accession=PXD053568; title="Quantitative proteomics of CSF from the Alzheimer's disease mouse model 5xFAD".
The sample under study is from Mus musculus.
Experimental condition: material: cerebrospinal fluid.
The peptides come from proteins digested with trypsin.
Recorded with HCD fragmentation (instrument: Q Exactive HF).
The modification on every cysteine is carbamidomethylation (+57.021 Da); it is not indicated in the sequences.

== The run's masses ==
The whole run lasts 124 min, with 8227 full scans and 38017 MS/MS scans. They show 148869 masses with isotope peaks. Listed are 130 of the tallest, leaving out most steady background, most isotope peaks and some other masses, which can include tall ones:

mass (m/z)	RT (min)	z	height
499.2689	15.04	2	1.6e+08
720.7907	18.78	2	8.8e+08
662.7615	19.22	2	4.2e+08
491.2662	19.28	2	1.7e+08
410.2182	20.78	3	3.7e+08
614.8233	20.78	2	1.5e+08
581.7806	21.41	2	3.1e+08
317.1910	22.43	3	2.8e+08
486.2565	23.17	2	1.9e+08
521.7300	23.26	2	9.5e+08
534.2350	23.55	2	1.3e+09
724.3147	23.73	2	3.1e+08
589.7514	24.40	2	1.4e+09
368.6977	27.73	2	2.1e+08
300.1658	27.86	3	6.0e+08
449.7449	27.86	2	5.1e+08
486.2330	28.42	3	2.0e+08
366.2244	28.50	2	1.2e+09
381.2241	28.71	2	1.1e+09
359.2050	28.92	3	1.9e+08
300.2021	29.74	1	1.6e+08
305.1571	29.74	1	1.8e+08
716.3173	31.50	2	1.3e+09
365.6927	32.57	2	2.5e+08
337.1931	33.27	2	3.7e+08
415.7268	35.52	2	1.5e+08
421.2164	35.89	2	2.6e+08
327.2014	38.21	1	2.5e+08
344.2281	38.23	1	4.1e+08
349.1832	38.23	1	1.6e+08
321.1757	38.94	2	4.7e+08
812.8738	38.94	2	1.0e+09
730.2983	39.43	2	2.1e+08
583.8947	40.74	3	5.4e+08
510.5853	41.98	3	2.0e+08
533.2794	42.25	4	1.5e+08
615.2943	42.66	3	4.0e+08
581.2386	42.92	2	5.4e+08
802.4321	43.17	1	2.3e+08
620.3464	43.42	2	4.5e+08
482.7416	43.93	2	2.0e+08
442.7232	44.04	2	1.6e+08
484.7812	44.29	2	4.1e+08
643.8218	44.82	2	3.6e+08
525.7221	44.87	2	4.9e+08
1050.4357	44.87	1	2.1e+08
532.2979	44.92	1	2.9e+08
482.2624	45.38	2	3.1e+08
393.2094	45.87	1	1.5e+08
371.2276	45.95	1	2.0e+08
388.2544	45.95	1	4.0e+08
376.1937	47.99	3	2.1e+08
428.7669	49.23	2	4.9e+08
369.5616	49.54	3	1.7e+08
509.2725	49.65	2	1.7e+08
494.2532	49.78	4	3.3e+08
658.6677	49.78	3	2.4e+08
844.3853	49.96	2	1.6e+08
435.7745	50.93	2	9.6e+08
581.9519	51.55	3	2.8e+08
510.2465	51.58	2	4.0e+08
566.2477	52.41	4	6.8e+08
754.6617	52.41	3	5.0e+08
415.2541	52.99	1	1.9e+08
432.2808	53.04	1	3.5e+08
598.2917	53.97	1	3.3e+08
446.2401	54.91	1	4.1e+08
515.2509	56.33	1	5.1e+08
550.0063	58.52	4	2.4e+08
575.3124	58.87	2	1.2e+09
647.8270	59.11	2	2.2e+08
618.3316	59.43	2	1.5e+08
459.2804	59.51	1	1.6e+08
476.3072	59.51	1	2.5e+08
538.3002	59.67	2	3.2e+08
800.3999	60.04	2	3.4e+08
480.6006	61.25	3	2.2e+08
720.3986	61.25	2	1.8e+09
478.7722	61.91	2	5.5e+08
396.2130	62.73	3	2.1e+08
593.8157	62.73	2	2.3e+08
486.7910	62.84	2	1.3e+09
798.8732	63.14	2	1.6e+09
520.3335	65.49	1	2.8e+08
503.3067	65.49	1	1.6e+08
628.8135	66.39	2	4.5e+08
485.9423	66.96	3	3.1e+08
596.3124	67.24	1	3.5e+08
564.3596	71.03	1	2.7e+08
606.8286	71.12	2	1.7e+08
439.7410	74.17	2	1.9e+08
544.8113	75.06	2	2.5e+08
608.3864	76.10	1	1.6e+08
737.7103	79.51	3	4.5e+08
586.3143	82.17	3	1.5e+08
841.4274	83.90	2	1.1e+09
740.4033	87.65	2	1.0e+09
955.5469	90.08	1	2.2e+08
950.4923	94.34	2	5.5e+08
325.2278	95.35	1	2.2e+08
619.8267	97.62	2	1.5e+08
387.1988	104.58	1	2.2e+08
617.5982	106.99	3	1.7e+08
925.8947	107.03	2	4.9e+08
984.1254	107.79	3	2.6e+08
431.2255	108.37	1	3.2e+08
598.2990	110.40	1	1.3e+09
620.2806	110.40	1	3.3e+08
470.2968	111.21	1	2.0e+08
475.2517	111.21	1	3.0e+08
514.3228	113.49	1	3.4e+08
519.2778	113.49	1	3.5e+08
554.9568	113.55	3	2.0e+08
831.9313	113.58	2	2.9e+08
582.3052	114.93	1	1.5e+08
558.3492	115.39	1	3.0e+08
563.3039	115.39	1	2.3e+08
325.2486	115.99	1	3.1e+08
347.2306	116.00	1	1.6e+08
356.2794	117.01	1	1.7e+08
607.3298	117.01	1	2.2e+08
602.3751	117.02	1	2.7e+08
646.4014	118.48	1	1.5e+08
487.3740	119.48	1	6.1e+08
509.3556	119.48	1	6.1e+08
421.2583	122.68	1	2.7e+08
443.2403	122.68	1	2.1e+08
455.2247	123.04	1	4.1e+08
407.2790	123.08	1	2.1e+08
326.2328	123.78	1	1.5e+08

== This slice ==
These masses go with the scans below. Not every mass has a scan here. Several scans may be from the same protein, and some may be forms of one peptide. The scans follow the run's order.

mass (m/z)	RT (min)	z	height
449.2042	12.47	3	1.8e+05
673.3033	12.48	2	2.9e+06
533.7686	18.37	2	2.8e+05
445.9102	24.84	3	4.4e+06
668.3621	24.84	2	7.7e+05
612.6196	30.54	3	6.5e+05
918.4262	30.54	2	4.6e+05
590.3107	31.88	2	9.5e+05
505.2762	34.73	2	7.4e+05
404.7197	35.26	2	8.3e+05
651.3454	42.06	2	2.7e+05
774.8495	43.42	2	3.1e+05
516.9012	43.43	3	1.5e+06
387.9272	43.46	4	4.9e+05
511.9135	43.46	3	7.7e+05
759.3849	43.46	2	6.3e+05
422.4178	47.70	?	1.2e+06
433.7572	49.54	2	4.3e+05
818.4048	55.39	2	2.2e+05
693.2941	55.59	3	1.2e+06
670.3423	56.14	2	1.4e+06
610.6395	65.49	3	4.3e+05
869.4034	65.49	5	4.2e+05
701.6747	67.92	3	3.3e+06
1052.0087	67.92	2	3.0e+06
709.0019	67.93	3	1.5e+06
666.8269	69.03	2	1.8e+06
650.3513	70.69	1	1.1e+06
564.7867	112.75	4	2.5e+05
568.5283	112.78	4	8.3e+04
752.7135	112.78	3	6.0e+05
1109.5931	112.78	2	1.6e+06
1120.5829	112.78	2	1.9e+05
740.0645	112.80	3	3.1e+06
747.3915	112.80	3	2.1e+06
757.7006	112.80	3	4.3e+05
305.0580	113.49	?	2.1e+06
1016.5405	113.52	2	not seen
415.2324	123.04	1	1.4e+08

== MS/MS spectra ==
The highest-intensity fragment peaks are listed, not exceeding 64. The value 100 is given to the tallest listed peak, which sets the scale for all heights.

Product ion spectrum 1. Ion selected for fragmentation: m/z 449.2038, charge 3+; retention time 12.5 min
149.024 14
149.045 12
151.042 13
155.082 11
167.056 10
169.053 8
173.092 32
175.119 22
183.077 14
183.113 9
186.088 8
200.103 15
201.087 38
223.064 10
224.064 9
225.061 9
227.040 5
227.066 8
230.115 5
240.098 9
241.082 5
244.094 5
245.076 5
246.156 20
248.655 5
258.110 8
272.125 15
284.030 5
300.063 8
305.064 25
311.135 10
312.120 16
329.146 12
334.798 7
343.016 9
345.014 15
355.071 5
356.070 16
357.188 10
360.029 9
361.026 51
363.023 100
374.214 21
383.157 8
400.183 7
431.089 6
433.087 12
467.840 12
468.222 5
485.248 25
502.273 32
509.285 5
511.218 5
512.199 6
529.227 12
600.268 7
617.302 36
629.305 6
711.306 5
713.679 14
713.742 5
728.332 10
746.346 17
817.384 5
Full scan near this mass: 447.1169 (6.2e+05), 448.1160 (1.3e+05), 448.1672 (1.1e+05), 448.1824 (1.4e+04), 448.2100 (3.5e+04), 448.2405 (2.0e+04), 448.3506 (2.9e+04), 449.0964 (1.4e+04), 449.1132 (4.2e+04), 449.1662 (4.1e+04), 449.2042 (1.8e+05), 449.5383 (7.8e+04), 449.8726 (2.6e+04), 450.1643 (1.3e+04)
ID: AEAQEAEDQQAR (99%)
Annotation:
mz,ion
173.092,a2
175.119,y1
183.077,b2-H2O
201.087,b2
246.156,y2
272.125,b3
311.135,int EAQ-H2O
329.146,int EAQ
357.188,y3-NH3
374.214,y3
383.157,b4-NH3
400.183,b4
485.248,y4-NH3
502.273,y4
511.218,b5-H2O
512.199,b5-NH3
529.227,b5
600.268,b6
617.302,y5
728.332,y6-H2O
746.346,y6
817.384,y7

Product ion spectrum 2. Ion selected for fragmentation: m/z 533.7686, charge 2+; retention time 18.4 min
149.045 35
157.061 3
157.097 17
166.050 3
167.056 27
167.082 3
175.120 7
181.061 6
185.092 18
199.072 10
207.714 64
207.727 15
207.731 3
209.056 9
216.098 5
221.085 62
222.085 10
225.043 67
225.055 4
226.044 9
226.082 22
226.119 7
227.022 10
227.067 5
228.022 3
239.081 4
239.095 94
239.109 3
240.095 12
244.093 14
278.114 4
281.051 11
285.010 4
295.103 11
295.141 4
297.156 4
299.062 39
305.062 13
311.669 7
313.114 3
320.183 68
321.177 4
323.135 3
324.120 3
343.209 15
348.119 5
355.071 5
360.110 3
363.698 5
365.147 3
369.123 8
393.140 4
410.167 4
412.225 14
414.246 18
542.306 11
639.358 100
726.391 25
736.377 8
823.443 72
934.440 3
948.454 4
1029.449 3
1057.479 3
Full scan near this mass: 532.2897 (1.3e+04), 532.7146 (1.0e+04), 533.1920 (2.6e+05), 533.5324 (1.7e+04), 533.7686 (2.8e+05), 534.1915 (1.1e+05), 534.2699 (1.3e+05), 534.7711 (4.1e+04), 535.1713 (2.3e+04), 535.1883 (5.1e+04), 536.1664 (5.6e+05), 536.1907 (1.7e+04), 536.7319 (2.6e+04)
ID: ENPSPQAPAR (99%)
Annotation:
mz,ion
175.120,y1
216.098,a2
226.082,b2-H2O
227.067,b2-NH3
244.093,b2
297.156,int PQA
311.669,y6-NH3 2+
320.183,y6 2+
323.135,b3-H2O
324.120,b3-NH3
343.209,y3
363.698,y7 2+
410.167,b4-H2O
412.225,y8 2+
414.246,y4
542.306,y5
639.358,y6
726.391,y7
823.443,y8

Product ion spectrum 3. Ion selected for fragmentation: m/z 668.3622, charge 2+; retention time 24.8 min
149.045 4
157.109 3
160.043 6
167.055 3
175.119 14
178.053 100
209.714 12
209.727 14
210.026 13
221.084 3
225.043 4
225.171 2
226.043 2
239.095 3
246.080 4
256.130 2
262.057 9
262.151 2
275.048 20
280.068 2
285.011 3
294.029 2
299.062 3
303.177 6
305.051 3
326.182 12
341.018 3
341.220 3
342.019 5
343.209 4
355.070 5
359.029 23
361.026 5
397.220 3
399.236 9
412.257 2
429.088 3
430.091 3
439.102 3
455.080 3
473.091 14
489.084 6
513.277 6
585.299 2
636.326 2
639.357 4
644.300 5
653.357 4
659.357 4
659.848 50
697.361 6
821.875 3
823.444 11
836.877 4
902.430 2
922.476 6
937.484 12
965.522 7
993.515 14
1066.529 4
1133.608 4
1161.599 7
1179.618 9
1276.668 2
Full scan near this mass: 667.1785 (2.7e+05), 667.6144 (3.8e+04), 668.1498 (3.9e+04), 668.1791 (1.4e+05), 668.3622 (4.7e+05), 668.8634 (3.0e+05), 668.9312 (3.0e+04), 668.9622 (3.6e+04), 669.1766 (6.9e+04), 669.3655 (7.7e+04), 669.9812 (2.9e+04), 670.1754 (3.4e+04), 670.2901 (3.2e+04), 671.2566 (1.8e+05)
Against scan 2, the neutral mass is about 269.19 Da heavier. Shared peaks include that scan's y1, y3, y6 and y8. Shifted by that mass: that scan's b2 to 513.277 (b4 here).
ID: RLENPSPQAPAR (99%)
Annotation:
mz,ion
157.109,y1-H2O
175.119,y1
326.182,y3-NH3
343.209,y3
397.220,y4-NH3
399.236,b3
513.277,b4
639.357,y6
659.357,precursor-H2O 2+
659.848,precursor-NH3 2+
697.361,b6
823.444,y8
922.476,b8
937.484,y9
965.522,a9
993.515,b9
1066.529,y10
1133.608,a11
1161.599,b11
1179.618,y11

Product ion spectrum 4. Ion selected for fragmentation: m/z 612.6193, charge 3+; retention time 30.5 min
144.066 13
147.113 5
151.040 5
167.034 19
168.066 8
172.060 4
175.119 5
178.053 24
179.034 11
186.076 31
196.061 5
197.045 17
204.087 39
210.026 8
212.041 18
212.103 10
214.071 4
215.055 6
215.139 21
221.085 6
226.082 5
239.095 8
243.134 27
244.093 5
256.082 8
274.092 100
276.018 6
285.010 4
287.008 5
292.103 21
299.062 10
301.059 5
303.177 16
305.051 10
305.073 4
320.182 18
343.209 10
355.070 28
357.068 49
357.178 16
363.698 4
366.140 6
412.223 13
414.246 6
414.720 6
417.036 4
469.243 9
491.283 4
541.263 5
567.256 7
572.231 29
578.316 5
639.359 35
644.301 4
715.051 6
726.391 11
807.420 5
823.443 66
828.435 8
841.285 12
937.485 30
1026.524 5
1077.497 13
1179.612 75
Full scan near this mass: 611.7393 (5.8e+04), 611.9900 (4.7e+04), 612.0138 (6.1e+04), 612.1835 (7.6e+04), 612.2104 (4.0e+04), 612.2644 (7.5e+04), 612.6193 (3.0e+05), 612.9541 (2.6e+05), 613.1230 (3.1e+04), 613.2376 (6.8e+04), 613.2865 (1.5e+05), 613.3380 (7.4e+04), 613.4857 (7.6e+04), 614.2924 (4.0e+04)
ID: LENPS(O-HexNAc1Hex1NeuAc1)PQAPAR (90%)
Annotation:
mz,ion
144.066,HexNAc fragment
168.066,HexNAc-2H2O
175.119,y1
186.076,HexNAc-H2O
204.087,HexNAc
212.103,int NP
215.139,a2
226.082,int EN-H2O
243.134,b2
244.093,int EN
274.092,NeuAc-H2O
292.103,NeuAc
320.182,y6 2+
343.209,y3
357.178,b3
363.698,y7 2+
366.140,HexHexNAc
412.223,y8 2+
414.246,y4
469.243,y9 2+
541.263,b5
639.359,y6
726.391,y7
823.443,y8
937.485,y9
1179.612,Y0

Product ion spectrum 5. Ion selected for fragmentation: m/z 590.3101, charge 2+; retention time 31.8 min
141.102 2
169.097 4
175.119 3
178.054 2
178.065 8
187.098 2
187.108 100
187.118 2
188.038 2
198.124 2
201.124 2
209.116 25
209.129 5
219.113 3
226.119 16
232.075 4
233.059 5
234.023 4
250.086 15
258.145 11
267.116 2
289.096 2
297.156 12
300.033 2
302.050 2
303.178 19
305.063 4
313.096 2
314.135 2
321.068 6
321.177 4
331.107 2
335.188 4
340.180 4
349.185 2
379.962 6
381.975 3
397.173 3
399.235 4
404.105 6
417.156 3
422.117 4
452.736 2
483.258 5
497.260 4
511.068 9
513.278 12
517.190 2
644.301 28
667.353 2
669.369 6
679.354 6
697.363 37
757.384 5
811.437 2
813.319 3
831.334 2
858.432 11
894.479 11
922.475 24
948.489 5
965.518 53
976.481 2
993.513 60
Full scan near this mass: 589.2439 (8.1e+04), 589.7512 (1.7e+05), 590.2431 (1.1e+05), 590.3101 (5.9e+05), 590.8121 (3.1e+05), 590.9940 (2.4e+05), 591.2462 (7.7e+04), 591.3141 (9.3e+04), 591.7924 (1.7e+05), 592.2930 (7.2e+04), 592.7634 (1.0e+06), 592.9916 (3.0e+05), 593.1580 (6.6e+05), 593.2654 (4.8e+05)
Against scan 3, the neutral mass is about 156.10 Da lighter. Shared peaks include that scan's b3, b4, b6, b8 and b9. Moved by the same mass: scan 3's y3 to 187.108 (y2 here), y6 to 483.258 (y5 here).
ID: RLENPSPQAPA (99%)
Annotation:
mz,ion
169.097,y2-H2O
187.108,y2
198.124,int PQ-CO
226.119,int PQ
258.145,y3
297.156,b5-NH3 2+
340.180,b6-H2O 2+
349.185,b6 2+
399.235,b3
452.736,b8-H2O 2+
483.258,y5
497.260,b9 2+
513.278,b4
669.369,a6
679.354,b6-H2O
697.363,b6
894.479,a8
922.475,b8
965.518,a9
976.481,b9-NH3
993.513,b9

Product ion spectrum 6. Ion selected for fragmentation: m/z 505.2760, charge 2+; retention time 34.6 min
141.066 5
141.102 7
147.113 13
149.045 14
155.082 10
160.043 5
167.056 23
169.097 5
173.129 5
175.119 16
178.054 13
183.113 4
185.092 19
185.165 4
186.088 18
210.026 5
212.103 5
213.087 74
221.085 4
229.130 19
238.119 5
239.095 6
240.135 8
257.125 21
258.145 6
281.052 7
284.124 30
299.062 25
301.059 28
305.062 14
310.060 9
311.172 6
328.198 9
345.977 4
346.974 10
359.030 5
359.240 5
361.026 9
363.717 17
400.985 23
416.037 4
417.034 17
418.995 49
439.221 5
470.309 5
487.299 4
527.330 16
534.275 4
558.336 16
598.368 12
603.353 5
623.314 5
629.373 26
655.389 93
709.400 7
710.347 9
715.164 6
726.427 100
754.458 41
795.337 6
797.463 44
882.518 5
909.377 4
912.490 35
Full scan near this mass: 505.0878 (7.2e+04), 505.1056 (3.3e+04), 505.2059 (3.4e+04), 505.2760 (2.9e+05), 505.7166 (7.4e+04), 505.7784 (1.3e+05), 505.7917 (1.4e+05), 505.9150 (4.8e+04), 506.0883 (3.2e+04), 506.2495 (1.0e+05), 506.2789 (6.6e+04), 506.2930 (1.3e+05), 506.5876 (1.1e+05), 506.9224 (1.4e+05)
ID: PDAPAAQLAR (99%)
Annotation:
mz,ion
175.119,y1
185.092,a2
213.087,b2
229.130,y2-NH3
240.135,int APA
284.124,b3
311.172,int APAA
359.240,y3
363.717,y7 2+
487.299,y4
558.336,y5
629.373,y6
709.400,y7-NH3
726.427,y7
797.463,y8
912.490,y9

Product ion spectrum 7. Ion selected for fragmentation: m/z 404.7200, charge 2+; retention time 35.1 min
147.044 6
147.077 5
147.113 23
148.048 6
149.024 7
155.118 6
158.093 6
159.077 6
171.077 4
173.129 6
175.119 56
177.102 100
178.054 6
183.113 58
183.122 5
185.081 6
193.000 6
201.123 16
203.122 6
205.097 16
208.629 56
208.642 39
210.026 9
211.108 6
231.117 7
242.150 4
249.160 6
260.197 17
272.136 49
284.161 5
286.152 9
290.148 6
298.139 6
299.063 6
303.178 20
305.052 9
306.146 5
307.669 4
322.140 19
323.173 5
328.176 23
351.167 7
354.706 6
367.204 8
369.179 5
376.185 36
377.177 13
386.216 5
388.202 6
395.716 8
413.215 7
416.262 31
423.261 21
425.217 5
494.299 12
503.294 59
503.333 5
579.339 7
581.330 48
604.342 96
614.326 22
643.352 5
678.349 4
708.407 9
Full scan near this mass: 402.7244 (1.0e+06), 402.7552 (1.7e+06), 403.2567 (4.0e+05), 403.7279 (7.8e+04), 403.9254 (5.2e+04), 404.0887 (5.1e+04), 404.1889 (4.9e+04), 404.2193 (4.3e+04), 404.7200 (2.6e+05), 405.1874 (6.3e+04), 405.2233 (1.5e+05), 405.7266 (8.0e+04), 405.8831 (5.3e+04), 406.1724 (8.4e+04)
ID: GFTSLQR (80%); else something else (20%)
Annotation:
mz,ion
158.093,y1-NH3
175.119,y1
177.102,a2
205.097,b2
286.152,y2-NH3
303.178,y2
306.146,b3
367.204,y6-H2O 2+
395.716,precursor-H2O 2+
416.262,y3
503.294,y4
604.342,y5

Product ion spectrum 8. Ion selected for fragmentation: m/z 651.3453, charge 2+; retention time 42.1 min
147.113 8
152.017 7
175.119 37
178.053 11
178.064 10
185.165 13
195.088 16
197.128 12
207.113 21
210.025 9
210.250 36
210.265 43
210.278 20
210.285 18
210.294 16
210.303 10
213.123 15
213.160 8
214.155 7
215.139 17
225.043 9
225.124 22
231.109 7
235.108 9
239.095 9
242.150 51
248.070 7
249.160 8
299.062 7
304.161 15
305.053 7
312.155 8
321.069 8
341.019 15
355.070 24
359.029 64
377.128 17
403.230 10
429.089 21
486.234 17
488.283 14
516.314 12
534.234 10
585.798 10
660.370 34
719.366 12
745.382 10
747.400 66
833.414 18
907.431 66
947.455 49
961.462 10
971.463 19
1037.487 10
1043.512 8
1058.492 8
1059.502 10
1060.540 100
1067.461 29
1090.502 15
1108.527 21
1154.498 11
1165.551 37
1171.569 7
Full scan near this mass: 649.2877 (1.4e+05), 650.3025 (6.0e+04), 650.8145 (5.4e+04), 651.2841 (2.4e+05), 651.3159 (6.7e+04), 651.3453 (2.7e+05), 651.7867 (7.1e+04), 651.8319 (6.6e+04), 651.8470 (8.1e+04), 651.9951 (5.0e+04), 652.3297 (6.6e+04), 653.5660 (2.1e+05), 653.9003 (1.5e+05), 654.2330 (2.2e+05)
ID: IQINNSENTLR (99%)
Annotation:
mz,ion
175.119,y1
214.155,a2
225.124,b2-NH3
242.150,b2
585.798,y10-H2O 2+
719.366,y6
833.414,y7
947.455,y8
1043.512,y9-NH3
1060.540,y9
1171.569,y10-NH3

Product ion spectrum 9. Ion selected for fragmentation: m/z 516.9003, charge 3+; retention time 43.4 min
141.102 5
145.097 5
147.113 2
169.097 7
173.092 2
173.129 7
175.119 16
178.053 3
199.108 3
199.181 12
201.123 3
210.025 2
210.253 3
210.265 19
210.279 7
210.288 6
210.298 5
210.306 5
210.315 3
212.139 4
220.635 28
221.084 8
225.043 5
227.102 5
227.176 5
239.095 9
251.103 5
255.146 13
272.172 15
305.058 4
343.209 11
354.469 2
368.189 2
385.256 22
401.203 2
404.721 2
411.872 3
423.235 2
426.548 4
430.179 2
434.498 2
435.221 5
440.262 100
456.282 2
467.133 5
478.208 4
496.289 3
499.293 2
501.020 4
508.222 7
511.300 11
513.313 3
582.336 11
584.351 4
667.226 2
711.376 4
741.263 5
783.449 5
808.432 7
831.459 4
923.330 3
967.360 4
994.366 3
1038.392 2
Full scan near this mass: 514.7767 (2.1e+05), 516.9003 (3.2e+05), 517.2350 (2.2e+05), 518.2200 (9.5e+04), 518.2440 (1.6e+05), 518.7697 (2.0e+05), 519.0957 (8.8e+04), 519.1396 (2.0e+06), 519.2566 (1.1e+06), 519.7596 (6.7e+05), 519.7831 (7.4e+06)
ID: ILTGSSEPEAAPAPR + an iron(III) ion in place of three protons (+52.911 Da) (site open) (90%)
Annotation:
mz,ion
141.102,int AP-CO
169.097,int AP
175.119,y1
199.108,int PE-CO
199.181,a2
220.635,y4 2+
227.102,int PE
227.176,b2
255.146,y2-NH3
272.172,y2
343.209,y3
404.721,y8 2+
423.235,y4-NH3
440.262,y4
511.300,y5
582.336,y6
711.376,y7
741.263,b7
808.432,y8
967.360,b9
1038.392,b10

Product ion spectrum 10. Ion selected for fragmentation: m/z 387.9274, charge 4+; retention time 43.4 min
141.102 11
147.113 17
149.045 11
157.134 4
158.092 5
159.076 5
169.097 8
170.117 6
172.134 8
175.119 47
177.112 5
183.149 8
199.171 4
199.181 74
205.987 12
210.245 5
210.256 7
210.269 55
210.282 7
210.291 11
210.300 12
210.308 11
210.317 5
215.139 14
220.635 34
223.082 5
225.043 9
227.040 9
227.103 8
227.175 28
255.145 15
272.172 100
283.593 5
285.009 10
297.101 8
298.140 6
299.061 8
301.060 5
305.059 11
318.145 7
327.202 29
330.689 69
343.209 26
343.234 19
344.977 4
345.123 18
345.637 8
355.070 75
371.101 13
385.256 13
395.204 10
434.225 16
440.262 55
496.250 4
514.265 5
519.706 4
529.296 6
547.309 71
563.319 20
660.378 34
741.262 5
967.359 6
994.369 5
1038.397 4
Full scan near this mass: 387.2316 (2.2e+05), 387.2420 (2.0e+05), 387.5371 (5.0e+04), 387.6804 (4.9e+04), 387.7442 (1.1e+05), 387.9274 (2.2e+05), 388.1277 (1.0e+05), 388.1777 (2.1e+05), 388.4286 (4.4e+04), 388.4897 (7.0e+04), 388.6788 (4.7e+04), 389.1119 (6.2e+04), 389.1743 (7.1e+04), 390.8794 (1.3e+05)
Same neutral mass as scan 9, at another charge and at about the same time. The peaks in common include scan 9's b7, b9, b10, y1, y2, y3, y4 and y4 2+.
ID: ILTGSSEPEAAPAPR, carrying an iron(III) ion in place of three protons (+52.911 Da) at an undetermined site (90%)
Annotation:
mz,ion
158.092,y1-NH3
175.119,y1
199.181,a2
220.635,y4 2+
227.175,b2
255.145,y2-NH3
272.172,y2
298.140,int PEA
343.209,y3
440.262,y4
741.262,b7
967.359,b9
1038.397,b10

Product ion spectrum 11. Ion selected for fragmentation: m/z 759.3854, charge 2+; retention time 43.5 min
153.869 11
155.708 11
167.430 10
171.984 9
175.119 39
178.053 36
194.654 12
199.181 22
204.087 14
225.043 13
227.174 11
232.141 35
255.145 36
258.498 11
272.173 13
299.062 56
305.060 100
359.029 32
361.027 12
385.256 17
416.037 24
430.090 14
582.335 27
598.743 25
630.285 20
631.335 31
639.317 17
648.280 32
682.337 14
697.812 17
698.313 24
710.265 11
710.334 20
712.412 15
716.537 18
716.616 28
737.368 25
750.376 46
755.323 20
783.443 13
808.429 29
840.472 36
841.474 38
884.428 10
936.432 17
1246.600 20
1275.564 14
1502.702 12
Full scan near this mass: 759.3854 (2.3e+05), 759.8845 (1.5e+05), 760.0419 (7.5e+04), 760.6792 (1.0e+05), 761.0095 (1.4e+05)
ID: ILTGSSEPEAAPAPR and a sodium ion in place of a proton (+21.982 Da), position not fixed by the fragments (25%); else something else (75%)
Annotation:
mz,ion
175.119,y1
199.181,a2
227.174,b2
255.145,y2-NH3
272.173,y2
582.335,y6
682.337,a7
710.334,b7
750.376,precursor-H2O 2+
808.429,y8
936.432,b9
1246.600,b13

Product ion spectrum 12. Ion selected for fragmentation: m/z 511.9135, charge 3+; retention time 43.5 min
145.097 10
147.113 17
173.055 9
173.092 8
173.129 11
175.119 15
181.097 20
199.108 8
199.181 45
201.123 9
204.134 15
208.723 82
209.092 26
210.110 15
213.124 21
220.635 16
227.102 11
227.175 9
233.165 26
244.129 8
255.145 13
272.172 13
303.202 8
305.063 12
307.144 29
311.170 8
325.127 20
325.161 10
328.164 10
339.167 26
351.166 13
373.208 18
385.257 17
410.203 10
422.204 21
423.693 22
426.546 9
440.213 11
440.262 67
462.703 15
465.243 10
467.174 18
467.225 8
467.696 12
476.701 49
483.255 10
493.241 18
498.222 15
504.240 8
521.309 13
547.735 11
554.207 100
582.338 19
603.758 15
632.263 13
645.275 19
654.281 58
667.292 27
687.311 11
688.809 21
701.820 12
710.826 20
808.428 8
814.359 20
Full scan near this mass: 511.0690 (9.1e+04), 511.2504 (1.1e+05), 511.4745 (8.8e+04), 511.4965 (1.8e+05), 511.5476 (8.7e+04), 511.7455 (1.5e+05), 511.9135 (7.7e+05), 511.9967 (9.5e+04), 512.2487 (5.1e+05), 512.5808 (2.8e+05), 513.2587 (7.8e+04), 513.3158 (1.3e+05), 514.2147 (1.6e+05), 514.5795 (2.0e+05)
Against scan 9, the neutral mass is about 14.96 Da lighter. Recurring here: scan 9's b2, y1, y2, y4, y4 2+, y6 and y8.
ID: ILTGSSEPEAAPAPR and a calcium ion in place of two protons (+37.947 Da), position not fixed by the fragments (90%)
Annotation:
mz,ion
175.119,y1
199.181,a2
220.635,y4 2+
227.175,b2
255.145,y2-NH3
272.172,y2
311.170,int AAPA
440.262,y4
582.338,y6
603.758,y12 2+
645.275,y13-H2O 2+
654.281,y13 2+
701.820,y14-H2O 2+
710.826,y14 2+
808.428,y8

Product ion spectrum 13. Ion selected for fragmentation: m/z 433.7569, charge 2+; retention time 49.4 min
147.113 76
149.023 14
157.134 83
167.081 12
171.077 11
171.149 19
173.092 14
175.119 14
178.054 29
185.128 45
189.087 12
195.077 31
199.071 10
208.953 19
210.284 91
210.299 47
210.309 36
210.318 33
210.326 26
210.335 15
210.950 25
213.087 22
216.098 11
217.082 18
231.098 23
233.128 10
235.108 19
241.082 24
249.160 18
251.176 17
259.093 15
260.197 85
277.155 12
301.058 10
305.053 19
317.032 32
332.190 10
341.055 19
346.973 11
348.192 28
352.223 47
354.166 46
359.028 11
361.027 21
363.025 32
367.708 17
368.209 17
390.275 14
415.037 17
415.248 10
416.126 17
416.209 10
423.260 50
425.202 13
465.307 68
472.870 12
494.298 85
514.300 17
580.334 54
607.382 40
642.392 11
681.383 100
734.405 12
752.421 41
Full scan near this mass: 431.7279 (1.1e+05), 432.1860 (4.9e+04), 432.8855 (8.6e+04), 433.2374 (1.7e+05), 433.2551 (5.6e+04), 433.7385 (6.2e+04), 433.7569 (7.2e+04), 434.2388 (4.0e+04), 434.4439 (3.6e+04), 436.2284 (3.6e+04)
ID: no peptide assigned

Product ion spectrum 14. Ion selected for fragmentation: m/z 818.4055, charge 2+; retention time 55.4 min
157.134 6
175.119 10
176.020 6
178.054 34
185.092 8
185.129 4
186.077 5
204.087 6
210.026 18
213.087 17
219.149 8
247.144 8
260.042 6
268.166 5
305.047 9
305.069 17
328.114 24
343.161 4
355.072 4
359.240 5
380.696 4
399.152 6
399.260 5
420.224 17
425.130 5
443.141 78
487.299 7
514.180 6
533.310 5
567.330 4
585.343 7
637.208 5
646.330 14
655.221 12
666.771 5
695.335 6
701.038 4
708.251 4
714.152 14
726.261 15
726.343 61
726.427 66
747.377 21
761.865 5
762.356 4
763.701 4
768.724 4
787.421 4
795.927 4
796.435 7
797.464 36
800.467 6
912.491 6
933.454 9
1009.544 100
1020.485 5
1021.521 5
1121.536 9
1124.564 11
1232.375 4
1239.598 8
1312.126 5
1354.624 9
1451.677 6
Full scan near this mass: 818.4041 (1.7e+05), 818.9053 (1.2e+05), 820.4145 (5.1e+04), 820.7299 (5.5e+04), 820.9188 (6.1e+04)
Compared with scan 6, the neutral mass is about 626.26 Da heavier. Shared peaks include that scan's y1, y3, y4, y7, y8 and y9.
ID: LAPDDDPDAPAAQLAR (99%)
Annotation:
mz,ion
157.134,a2
175.119,y1
185.092,int PD-CO
185.129,b2
213.087,int PD
328.114,int PDD
359.240,y3
399.152,int APDD
443.141,int PDDD
487.299,y4
655.221,int PDDDPD
726.343,y14 2+
726.427,y7
761.865,y15 2+
797.464,y8
912.491,y9
1009.544,y10
1124.564,y11
1239.598,y12
1354.624,y13
1451.677,y14

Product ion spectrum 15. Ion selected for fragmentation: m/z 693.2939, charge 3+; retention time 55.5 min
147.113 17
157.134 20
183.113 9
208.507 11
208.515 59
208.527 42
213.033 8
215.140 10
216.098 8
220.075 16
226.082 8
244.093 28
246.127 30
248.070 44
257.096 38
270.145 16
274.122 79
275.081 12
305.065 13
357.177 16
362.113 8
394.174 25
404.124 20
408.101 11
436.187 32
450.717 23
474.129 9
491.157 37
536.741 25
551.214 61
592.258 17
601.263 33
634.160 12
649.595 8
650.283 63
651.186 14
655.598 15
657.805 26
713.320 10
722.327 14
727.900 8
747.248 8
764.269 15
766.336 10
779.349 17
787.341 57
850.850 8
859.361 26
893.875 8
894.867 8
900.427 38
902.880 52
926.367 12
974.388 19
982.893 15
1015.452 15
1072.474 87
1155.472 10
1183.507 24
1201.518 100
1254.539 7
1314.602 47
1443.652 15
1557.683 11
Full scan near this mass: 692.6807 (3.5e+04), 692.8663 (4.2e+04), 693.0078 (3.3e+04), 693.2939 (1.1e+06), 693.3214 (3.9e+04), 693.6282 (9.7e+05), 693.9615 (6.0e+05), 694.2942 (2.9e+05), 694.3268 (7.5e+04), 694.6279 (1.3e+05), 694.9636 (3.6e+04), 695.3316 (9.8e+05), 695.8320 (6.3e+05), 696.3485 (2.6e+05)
ID: ICSCNEIEGDLHVDCEK (99%)
Annotation:
mz,ion
147.113,y1
216.098,int NE-CO
220.075,int CS-CO
226.082,int NE-H2O
244.093,int NE
246.127,a2
248.070,int CS
274.122,b2
275.081,int CN
357.177,int NEI
362.113,int SCN
394.174,y6 2+
404.124,int CNE
408.101,int CSC
436.187,y3
450.717,y7 2+
491.157,int SCNE
536.741,y9 2+
551.214,y4
592.258,y10-H2O 2+
601.263,y10 2+
650.283,y5
655.598,y16 3+
657.805,y11 2+
713.320,y12-H2O 2+
722.327,y12 2+
747.248,b6-NH3
764.269,b6
779.349,y13 2+
787.341,y6
850.850,y14-NH3 2+
859.361,y14 2+
893.875,y15-H2O 2+
900.427,y7
902.880,y15 2+
974.388,y16-NH3 2+
982.893,y16 2+
1015.452,y8
1072.474,y9
1183.507,y10-H2O
1201.518,y10
1314.602,y11
1443.652,y12
1557.683,y13

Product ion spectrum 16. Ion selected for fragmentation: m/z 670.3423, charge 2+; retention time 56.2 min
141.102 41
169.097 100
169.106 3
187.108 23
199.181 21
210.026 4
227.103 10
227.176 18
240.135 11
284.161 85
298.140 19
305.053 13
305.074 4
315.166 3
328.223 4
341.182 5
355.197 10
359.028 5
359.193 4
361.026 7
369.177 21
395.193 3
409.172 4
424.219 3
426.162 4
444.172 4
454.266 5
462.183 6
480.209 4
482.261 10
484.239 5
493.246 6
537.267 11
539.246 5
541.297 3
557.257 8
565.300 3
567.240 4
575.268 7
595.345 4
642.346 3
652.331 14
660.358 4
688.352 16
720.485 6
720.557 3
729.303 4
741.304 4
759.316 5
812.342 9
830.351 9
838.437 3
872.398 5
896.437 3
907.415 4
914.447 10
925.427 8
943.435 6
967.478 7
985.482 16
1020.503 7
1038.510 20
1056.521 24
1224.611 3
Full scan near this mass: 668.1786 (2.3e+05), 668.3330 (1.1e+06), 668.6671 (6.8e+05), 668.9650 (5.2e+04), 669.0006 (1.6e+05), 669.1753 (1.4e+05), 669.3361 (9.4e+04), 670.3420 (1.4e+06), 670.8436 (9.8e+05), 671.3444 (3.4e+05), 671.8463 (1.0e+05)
ID: ILTGSSEPEAAPAP (99%)
Annotation:
mz,ion
169.097,y2-H2O
187.108,y2
199.181,a2
227.103,int EP
227.176,b2
240.135,int AAP
284.161,y3
298.140,int PEA
328.223,b3
355.197,y4
359.193,int LTGS
369.177,int PEAA
454.266,b5-H2O
537.267,y6-H2O
541.297,b6-H2O
652.331,y7
660.358,a7
688.352,b7
896.437,b9-H2O
914.447,b9
967.478,b10-H2O
985.482,b10
1038.510,b11-H2O
1056.521,b11
1224.611,b13

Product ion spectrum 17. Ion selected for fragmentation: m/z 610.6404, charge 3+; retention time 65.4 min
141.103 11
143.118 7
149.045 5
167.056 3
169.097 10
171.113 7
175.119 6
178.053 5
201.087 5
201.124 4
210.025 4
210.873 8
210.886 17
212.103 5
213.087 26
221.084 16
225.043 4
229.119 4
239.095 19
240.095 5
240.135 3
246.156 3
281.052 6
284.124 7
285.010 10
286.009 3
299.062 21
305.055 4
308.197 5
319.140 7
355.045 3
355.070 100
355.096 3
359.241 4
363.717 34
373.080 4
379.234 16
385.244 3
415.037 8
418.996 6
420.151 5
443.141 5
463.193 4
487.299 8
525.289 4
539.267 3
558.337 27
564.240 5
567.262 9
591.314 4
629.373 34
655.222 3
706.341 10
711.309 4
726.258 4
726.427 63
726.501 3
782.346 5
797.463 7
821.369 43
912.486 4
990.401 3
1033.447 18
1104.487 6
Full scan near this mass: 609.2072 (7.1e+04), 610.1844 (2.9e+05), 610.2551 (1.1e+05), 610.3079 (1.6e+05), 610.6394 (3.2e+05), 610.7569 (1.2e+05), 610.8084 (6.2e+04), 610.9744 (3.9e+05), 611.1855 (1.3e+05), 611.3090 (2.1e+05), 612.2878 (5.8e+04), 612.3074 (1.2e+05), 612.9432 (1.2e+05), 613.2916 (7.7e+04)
Against scan 14, this peptide measures about 194.10 Da heavier. Shared peaks include scan 14's y1, y3, y4, y7, y8 and y9. Shifted by that mass: that scan's b2 to 379.234 (b4 here).
ID: PPLAPDDDPDAPAAQLAR (99%)
Annotation:
mz,ion
141.103,int AP-CO
169.097,int AP
175.119,y1
213.087,int PD
240.135,int APA
246.156,y2
284.124,int APD
308.197,b3
359.241,y3
363.717,y7 2+
379.234,b4
443.141,int PDDD
487.299,y4
558.337,y5
591.314,b6
629.373,y6
655.222,int PDDDPD
706.341,b7
726.427,y7
797.463,y8
821.369,b8
912.486,y9
1033.447,b10
1104.487,b11

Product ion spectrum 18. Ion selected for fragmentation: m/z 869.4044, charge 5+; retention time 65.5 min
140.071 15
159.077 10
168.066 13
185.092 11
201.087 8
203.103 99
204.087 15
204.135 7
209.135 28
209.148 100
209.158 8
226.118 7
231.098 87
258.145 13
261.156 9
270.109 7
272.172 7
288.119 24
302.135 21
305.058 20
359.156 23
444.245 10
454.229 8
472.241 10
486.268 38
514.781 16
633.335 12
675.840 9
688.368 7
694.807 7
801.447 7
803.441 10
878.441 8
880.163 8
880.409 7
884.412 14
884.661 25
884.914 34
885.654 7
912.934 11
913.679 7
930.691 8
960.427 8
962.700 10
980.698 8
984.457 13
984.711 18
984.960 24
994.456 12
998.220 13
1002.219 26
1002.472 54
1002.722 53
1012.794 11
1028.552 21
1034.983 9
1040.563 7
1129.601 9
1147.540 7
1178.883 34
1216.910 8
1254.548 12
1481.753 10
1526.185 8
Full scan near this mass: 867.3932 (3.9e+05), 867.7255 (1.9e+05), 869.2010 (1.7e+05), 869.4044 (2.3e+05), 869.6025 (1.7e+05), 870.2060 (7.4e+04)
ID: unidentified

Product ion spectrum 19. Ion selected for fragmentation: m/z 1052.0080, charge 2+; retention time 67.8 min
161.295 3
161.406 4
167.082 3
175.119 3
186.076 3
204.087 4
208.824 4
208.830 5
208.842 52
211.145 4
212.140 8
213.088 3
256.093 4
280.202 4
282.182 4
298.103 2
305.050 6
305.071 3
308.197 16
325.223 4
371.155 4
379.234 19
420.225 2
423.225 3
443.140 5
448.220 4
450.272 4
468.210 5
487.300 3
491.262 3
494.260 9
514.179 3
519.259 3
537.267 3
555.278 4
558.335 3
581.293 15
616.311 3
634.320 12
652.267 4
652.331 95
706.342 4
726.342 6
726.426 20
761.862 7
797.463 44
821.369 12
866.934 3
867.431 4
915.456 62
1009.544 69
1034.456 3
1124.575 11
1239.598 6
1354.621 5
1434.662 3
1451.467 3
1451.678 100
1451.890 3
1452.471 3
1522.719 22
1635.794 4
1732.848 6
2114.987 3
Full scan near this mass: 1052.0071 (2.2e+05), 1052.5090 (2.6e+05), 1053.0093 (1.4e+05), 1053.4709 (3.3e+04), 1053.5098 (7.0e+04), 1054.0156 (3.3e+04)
Relative to scan 17, this peptide measures about 273.10 Da heavier. Recurring here: scan 17's y1, y4, y5, y7 and y8. Shifted by that mass: scan 17's b3 to 581.293 (b6 here), b4 to 652.331 (b7 here).
ID: ASDPPLAPDDDPDAPAAQLAR (99%)
Annotation:
mz,ion
175.119,y1
211.145,int PL
213.088,int DP
256.093,b3-H2O
282.182,int PLA
308.197,int PPL
371.155,b4
379.234,int PPLA
423.225,int DPPL
443.140,int PDDD
468.210,b5
487.300,y4
494.260,int PLAPD
558.335,y5
581.293,b6
634.320,b7-H2O
652.331,b7
726.342,y14 2+
726.426,y7
761.862,y15 2+
797.463,y8
866.934,y17 2+
867.431,y17 2+ iso1
915.456,y18 2+
1009.544,y10
1124.575,y11
1239.598,y12
1354.621,y13
1434.662,y14-NH3
1451.678,y14
1522.719,y15
1635.794,y16
1732.848,y17

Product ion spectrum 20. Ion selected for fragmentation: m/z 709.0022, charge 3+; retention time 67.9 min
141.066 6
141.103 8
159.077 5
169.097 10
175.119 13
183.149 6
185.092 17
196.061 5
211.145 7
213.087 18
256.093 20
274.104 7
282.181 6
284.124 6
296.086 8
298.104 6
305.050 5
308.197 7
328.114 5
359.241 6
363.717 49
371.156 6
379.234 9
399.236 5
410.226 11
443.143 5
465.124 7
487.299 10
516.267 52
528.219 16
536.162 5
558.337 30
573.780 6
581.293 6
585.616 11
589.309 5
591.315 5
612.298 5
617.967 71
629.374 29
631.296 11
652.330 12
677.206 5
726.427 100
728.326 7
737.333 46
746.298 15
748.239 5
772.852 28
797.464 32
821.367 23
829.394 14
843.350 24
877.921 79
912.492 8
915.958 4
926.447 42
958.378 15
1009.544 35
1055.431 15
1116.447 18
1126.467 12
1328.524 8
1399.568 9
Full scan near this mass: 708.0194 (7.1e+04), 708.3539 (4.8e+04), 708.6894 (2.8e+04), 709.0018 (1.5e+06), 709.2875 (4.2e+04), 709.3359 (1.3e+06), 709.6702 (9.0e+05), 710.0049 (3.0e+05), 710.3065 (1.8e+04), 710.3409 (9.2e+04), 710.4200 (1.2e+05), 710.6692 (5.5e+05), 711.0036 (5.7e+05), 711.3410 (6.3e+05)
Against scan 19, this peptide measures about 21.98 Da heavier. The peaks in common include scan 19's b6, b7, y1, y4, y5, y7, y8 and y10. Shifted by that mass, divided by the ion's charge: scan 19's y14 2+ to 737.333, y15 2+ to 772.852, y17 2+ to 877.921, y18 2+ to 926.447.
ID: ASDPPLAPDDDPDAPAAQLAR and a sodium ion in place of a proton (+21.982 Da), position not fixed by the fragments (90%)
Annotation:
mz,ion
141.066,b2-H2O
141.103,int AP-CO
159.077,b2
169.097,int AP
175.119,y1
183.149,int PL-CO
185.092,int DP-CO
211.145,int PL
213.087,int DP
256.093,b3-H2O
274.104,b3
282.181,int PLA
284.124,int APD
308.197,int PPL
328.114,int DPD
359.241,y3
363.717,y7 2+
371.156,b4
379.234,int PPLA
399.236,y8 2+
465.124,int PDD(na)D
487.299,y4
558.337,y5
581.293,b6
591.315,int PPLAPD
617.967,y18 3+
629.374,y6
631.296,y12 2+
652.330,b7
677.206,int PDD(na)DPD
726.427,y7
728.326,y14-H2O 2+
737.333,y14 2+
772.852,y15 2+
797.464,y8
829.394,y16 2+
877.921,y17 2+
912.492,y9
926.447,y18 2+
1009.544,y10
1116.447,b11
1328.524,b13
1399.568,b14

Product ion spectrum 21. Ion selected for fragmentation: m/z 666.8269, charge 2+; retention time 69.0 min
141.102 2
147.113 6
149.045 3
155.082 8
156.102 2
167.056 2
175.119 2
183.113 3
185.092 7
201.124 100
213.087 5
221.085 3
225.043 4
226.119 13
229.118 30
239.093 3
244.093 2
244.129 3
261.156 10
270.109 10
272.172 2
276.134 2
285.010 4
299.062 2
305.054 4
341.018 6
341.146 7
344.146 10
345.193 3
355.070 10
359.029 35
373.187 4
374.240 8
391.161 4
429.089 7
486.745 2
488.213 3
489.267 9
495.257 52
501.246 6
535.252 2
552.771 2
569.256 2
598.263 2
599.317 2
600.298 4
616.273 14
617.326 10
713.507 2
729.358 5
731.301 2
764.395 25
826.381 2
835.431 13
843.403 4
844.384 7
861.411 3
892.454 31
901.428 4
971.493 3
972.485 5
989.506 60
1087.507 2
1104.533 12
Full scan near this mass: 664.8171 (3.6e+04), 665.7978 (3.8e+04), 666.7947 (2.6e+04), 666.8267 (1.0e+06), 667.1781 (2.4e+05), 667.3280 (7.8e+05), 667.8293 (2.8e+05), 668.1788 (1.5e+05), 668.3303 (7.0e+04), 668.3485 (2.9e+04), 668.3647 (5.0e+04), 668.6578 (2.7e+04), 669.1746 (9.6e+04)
ID: DIDPGAFQDLNK (99%)
Annotation:
mz,ion
147.113,y1
155.082,int PG
185.092,int DP-CO
201.124,a2
213.087,int DP
226.119,int PGA
229.118,b2
244.093,int QD
244.129,y2-NH3
261.156,y2
270.109,int DPG
276.134,int FQ
341.146,int DPGA
344.146,b3
373.187,int PGAF
374.240,y3
391.161,int FQD
486.745,y9-NH3 2+
489.267,y4
495.257,y9 2+
501.246,int PGAFQ
552.771,y10 2+
569.256,b6
599.317,y5-H2O
600.298,y5-NH3
616.273,int PGAFQD
617.326,y5
764.395,y6
826.381,b8-H2O
835.431,y7
844.384,b8
892.454,y8
971.493,y9-H2O
972.485,y9-NH3
989.506,y9
1087.507,y10-NH3
1104.533,y10

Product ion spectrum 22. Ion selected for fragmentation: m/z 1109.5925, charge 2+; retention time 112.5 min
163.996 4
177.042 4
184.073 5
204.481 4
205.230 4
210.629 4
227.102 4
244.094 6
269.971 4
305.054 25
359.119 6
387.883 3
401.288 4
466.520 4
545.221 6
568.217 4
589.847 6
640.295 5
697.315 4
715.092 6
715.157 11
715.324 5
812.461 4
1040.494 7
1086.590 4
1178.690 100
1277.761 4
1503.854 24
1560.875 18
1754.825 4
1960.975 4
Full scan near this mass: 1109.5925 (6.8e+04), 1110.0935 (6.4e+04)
ID: SVDQDLGPEVPPENVLGALLR (90%)
Annotation:
mz,ion
227.102,int PE
244.094,int DQ
359.119,int DQD
401.288,y3
545.221,b5
589.847,y11 2+
640.295,b6-H2O
697.315,b7-H2O
715.324,b7
1040.494,b10
1178.690,y11
1277.761,y12
1503.854,y14
1560.875,y15

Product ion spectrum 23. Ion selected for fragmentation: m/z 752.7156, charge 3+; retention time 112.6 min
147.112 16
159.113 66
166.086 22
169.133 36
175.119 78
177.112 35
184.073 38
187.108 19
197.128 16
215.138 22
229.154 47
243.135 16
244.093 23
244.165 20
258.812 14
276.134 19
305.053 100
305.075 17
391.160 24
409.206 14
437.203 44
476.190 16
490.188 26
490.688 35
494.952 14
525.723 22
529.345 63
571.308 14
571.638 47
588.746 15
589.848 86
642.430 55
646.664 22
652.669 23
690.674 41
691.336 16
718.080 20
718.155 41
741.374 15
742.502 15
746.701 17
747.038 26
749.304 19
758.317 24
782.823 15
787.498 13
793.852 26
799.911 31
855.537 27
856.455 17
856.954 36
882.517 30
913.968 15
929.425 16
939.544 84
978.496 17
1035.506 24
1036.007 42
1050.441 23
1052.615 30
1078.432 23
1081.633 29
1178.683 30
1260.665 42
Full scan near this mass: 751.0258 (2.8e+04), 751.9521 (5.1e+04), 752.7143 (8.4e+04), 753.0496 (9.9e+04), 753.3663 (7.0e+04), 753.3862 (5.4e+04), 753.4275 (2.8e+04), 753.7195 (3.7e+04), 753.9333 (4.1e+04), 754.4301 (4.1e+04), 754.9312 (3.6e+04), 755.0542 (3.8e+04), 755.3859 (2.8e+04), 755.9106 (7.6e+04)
Relative to scan 22, this peptide measures about 37.95 Da heavier. Recurring here: that scan's y11 and y11 2+. Shifted by that mass: scan 22's b10 to 1078.432.
ID: SVDQDLGPEVPPENVLGALLR with a potassium ion in place of a proton (+37.956 Da); the site is not settled (90%)
Annotation:
mz,ion
159.113,a2
175.119,y1
187.108,b2
529.345,y5
589.848,y11 2+
642.430,y6
690.674,y19 3+
746.701,precursor-H2O 3+
747.038,precursor-NH3 3+
799.911,y15 2+
855.537,y8
856.455,y16 2+
913.968,y17 2+
1035.506,y19 2+
1036.007,y19 2+ iso1
1050.441,a10
1078.432,b10
1081.633,y10
1178.683,y11

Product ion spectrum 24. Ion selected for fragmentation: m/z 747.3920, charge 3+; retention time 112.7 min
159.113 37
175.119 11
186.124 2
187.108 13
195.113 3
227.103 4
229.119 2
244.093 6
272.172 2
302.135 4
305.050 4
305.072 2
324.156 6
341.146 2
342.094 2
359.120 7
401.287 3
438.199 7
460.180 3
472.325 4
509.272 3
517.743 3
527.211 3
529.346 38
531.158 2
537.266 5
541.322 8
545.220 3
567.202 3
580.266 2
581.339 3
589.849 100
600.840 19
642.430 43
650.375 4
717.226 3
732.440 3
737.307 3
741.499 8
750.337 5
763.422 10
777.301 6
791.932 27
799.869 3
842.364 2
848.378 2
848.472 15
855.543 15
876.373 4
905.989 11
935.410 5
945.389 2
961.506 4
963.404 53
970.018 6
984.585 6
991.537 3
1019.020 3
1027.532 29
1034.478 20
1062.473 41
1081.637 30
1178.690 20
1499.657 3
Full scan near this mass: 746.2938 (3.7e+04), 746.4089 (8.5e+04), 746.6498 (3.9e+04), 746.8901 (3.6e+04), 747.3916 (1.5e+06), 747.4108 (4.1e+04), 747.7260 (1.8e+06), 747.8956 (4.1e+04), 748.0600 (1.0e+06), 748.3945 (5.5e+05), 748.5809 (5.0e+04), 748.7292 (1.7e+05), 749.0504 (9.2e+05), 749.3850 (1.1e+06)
Relative to scan 22, this peptide measures about 21.98 Da heavier. Shared peaks include scan 22's b5, y3, y11 and y11 2+. Shifted by that mass: that scan's b10 to 1062.473.
ID: SVDQDLGPEVPPENVLGALLR with a sodium ion in place of a proton (+21.982 Da) (unlocalised) (90%)
Annotation:
mz,ion
159.113,a2
175.119,y1
187.108,b2
195.113,int PP
227.103,int PE
229.119,int DL
244.093,int DQ
302.135,b3
324.156,int PPE
341.146,int PEN
359.120,int DQD
401.287,y3
438.199,int PPEN
472.325,y4
527.211,b5-H2O
529.346,y5
537.266,int PPENV
541.322,y10 2+
545.220,b5
581.339,y11-NH3 2+
589.849,y11 2+
642.430,y6
741.499,y7
763.422,y14 2+
791.932,y15 2+
848.472,y16 2+
855.543,y8
905.989,y17 2+
935.410,a9
945.389,b9-H2O
961.506,y18-NH3 2+
963.404,b9
970.018,y18 2+
984.585,y9
1019.020,y19-NH3 2+
1027.532,y19 2+
1034.478,a10
1062.473,b10
1081.637,y10
1178.690,y11
1499.657,b14

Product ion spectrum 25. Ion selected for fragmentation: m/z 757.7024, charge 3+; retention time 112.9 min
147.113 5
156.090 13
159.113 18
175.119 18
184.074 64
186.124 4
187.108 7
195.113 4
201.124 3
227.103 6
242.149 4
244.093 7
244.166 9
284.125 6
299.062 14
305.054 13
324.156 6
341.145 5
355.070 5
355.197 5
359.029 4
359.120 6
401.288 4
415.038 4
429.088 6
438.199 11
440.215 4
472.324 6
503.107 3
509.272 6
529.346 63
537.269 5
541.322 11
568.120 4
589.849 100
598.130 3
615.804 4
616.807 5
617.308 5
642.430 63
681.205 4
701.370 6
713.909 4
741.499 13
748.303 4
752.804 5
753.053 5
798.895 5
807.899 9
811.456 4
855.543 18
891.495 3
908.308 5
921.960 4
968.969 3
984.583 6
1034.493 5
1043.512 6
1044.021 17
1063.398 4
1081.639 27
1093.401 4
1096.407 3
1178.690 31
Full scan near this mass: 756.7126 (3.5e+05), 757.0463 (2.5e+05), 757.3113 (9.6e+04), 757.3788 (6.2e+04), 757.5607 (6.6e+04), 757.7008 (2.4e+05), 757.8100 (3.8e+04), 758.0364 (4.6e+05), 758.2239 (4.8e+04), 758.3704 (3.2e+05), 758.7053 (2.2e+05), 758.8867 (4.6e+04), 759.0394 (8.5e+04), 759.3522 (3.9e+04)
Against scan 22, this peptide measures about 52.91 Da heavier. Recurring here: that scan's y3, y11 and y11 2+. Shifted by that mass: that scan's b5 to 598.130, b10 to 1093.401.
ID: SVDQDLGPEVPPENVLGALLR with an iron(III) ion in place of three protons (+52.911 Da) (unlocalised) (90%)
Annotation:
mz,ion
159.113,a2
175.119,y1
187.108,b2
195.113,int PP
227.103,int PE
242.149,int LGA
244.093,int QD
284.125,int GPE
324.156,int PPE
341.145,int PEN
401.288,y3
438.199,int PPEN
440.215,int PENV
472.324,y4
529.346,y5
537.269,int PPENV
541.322,y10 2+
589.849,y11 2+
598.130,b5
642.430,y6
741.499,y7
855.543,y8
984.583,y9
1081.639,y10
1093.401,b10
1178.690,y11

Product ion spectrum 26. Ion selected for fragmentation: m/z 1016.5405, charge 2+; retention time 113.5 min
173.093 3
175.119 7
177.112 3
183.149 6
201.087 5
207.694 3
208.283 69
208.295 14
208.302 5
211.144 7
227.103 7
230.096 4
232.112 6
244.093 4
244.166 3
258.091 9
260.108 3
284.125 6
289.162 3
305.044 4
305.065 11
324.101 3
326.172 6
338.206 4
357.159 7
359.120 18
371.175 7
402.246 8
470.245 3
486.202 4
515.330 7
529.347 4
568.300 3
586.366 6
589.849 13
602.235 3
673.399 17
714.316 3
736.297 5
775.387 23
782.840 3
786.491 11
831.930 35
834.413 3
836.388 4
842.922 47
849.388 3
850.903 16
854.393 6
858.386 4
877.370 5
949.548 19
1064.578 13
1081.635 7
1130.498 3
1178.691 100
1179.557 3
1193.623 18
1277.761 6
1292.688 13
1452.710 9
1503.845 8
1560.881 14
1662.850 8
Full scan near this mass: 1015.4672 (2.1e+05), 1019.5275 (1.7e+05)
Compared with scan 22, this peptide measures about 186.10 Da lighter. The peaks in common include that scan's y11, y11 2+, y12, y14 and y15. Moved by the same mass: that scan's b5 to 359.120 (b3 here), b10 to 854.393 (b8 here).
ID: DQDLGPEVPPENVLGALLR (99%)
Annotation:
mz,ion
175.119,y1
244.093,b2
284.125,int GPE
326.172,int PEV
359.120,b3
529.347,y5
589.849,y11 2+
854.393,b8
1081.635,y10
1178.691,y11
1277.761,y12
1503.845,y14
1560.881,y15

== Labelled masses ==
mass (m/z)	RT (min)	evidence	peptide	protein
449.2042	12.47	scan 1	AEAQEAEDQQAR	Pcsk1n
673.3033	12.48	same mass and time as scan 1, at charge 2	AEAQEAEDQQAR	Pcsk1n
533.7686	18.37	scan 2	ENPSPQAPAR	Pcsk1n
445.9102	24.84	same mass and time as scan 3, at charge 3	RLENPSPQAPAR	Pcsk1n
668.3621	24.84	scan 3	RLENPSPQAPAR	Pcsk1n
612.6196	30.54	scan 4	LENPS(O-HexNAc1Hex1NeuAc1)PQAPAR	Pcsk1n
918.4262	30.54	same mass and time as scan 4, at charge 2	LENPS(O-HexNAc1Hex1NeuAc1)PQAPAR	Pcsk1n
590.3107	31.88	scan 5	RLENPSPQAPA	Pcsk1n
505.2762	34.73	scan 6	PDAPAAQLAR	Pcsk1n
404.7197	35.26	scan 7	GFTSLQR (uncertain)	Slitrk1, if the peptide is right
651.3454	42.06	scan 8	IQINNSENTLR	Lama4
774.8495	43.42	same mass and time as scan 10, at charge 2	ILTGSSEPEAAPAPR, carrying an iron(III) ion in place of three protons (+52.911 Da) at an undetermined site	Pcsk1n
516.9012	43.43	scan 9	ILTGSSEPEAAPAPR, carrying an iron(III) ion in place of three protons (+52.911 Da) at an undetermined site	Pcsk1n
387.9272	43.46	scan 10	ILTGSSEPEAAPAPR with an iron(III) ion in place of three protons (+52.911 Da) (unlocalised)	Pcsk1n
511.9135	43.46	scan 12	ILTGSSEPEAAPAPR and a calcium ion in place of two protons (+37.947 Da), position not fixed by the fragments	Pcsk1n
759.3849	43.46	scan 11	ILTGSSEPEAAPAPR, carrying a sodium ion in place of a proton (+21.982 Da) at an undetermined site (only a guess)	Pcsk1n, if the peptide is right
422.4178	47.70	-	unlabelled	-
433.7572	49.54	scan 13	unlabelled	-
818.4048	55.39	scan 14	LAPDDDPDAPAAQLAR	Pcsk1n
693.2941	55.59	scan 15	ICSCNEIEGDLHVDCEK	Slitrk1
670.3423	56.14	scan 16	ILTGSSEPEAAPAP	Pcsk1n
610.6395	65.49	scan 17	PPLAPDDDPDAPAAQLAR	Pcsk1n
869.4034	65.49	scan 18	unlabelled	-
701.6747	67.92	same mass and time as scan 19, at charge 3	ASDPPLAPDDDPDAPAAQLAR	Pcsk1n
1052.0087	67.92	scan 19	ASDPPLAPDDDPDAPAAQLAR	Pcsk1n
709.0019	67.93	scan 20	ASDPPLAPDDDPDAPAAQLAR and a sodium ion in place of a proton (+21.982 Da), position not fixed by the fragments	Pcsk1n
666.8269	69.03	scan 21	DIDPGAFQDLNK	Slitrk1
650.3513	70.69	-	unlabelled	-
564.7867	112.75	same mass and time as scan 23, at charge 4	SVDQDLGPEVPPENVLGALLR with a potassium ion in place of a proton (+37.956 Da) (unlocalised)	Pcsk1n
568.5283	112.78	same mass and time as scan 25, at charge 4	SVDQDLGPEVPPENVLGALLR + an iron(III) ion in place of three protons (+52.911 Da) (site open)	Pcsk1n
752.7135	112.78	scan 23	SVDQDLGPEVPPENVLGALLR + a potassium ion in place of a proton (+37.956 Da) (site open)	Pcsk1n
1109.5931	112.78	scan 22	SVDQDLGPEVPPENVLGALLR	Pcsk1n
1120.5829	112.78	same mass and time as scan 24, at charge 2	SVDQDLGPEVPPENVLGALLR + a sodium ion in place of a proton (+21.982 Da) (site open)	Pcsk1n
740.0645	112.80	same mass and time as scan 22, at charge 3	SVDQDLGPEVPPENVLGALLR	Pcsk1n
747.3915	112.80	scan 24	SVDQDLGPEVPPENVLGALLR with a sodium ion in place of a proton (+21.982 Da); the site is not settled	Pcsk1n
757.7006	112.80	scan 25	SVDQDLGPEVPPENVLGALLR with an iron(III) ion in place of three protons (+52.911 Da); the site is not settled	Pcsk1n
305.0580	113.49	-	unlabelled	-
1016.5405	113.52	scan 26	DQDLGPEVPPENVLGALLR	Pcsk1n
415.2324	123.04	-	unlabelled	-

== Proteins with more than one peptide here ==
- Scans 1, 2, 3, 4, 5, 6, 9, 10, 12, 14, 16, 17, 19, 20, 22, 23, 24, 25 and 26: 13 peptides of ProSAAS (Pcsk1n, Q9QXV0). These scans cover residues 93-104, 118-138, 200-214, 219-239 and 242-253 of its 258 residues. Scan 11 may belong here too.
- Scans 15 and 21: 2 peptides of SLIT and NTRK-like protein 1 (Slitrk1, Q810C1). These scans cover residues 28-44 and 144-155 of its 696 residues. Scan 7 may belong here too.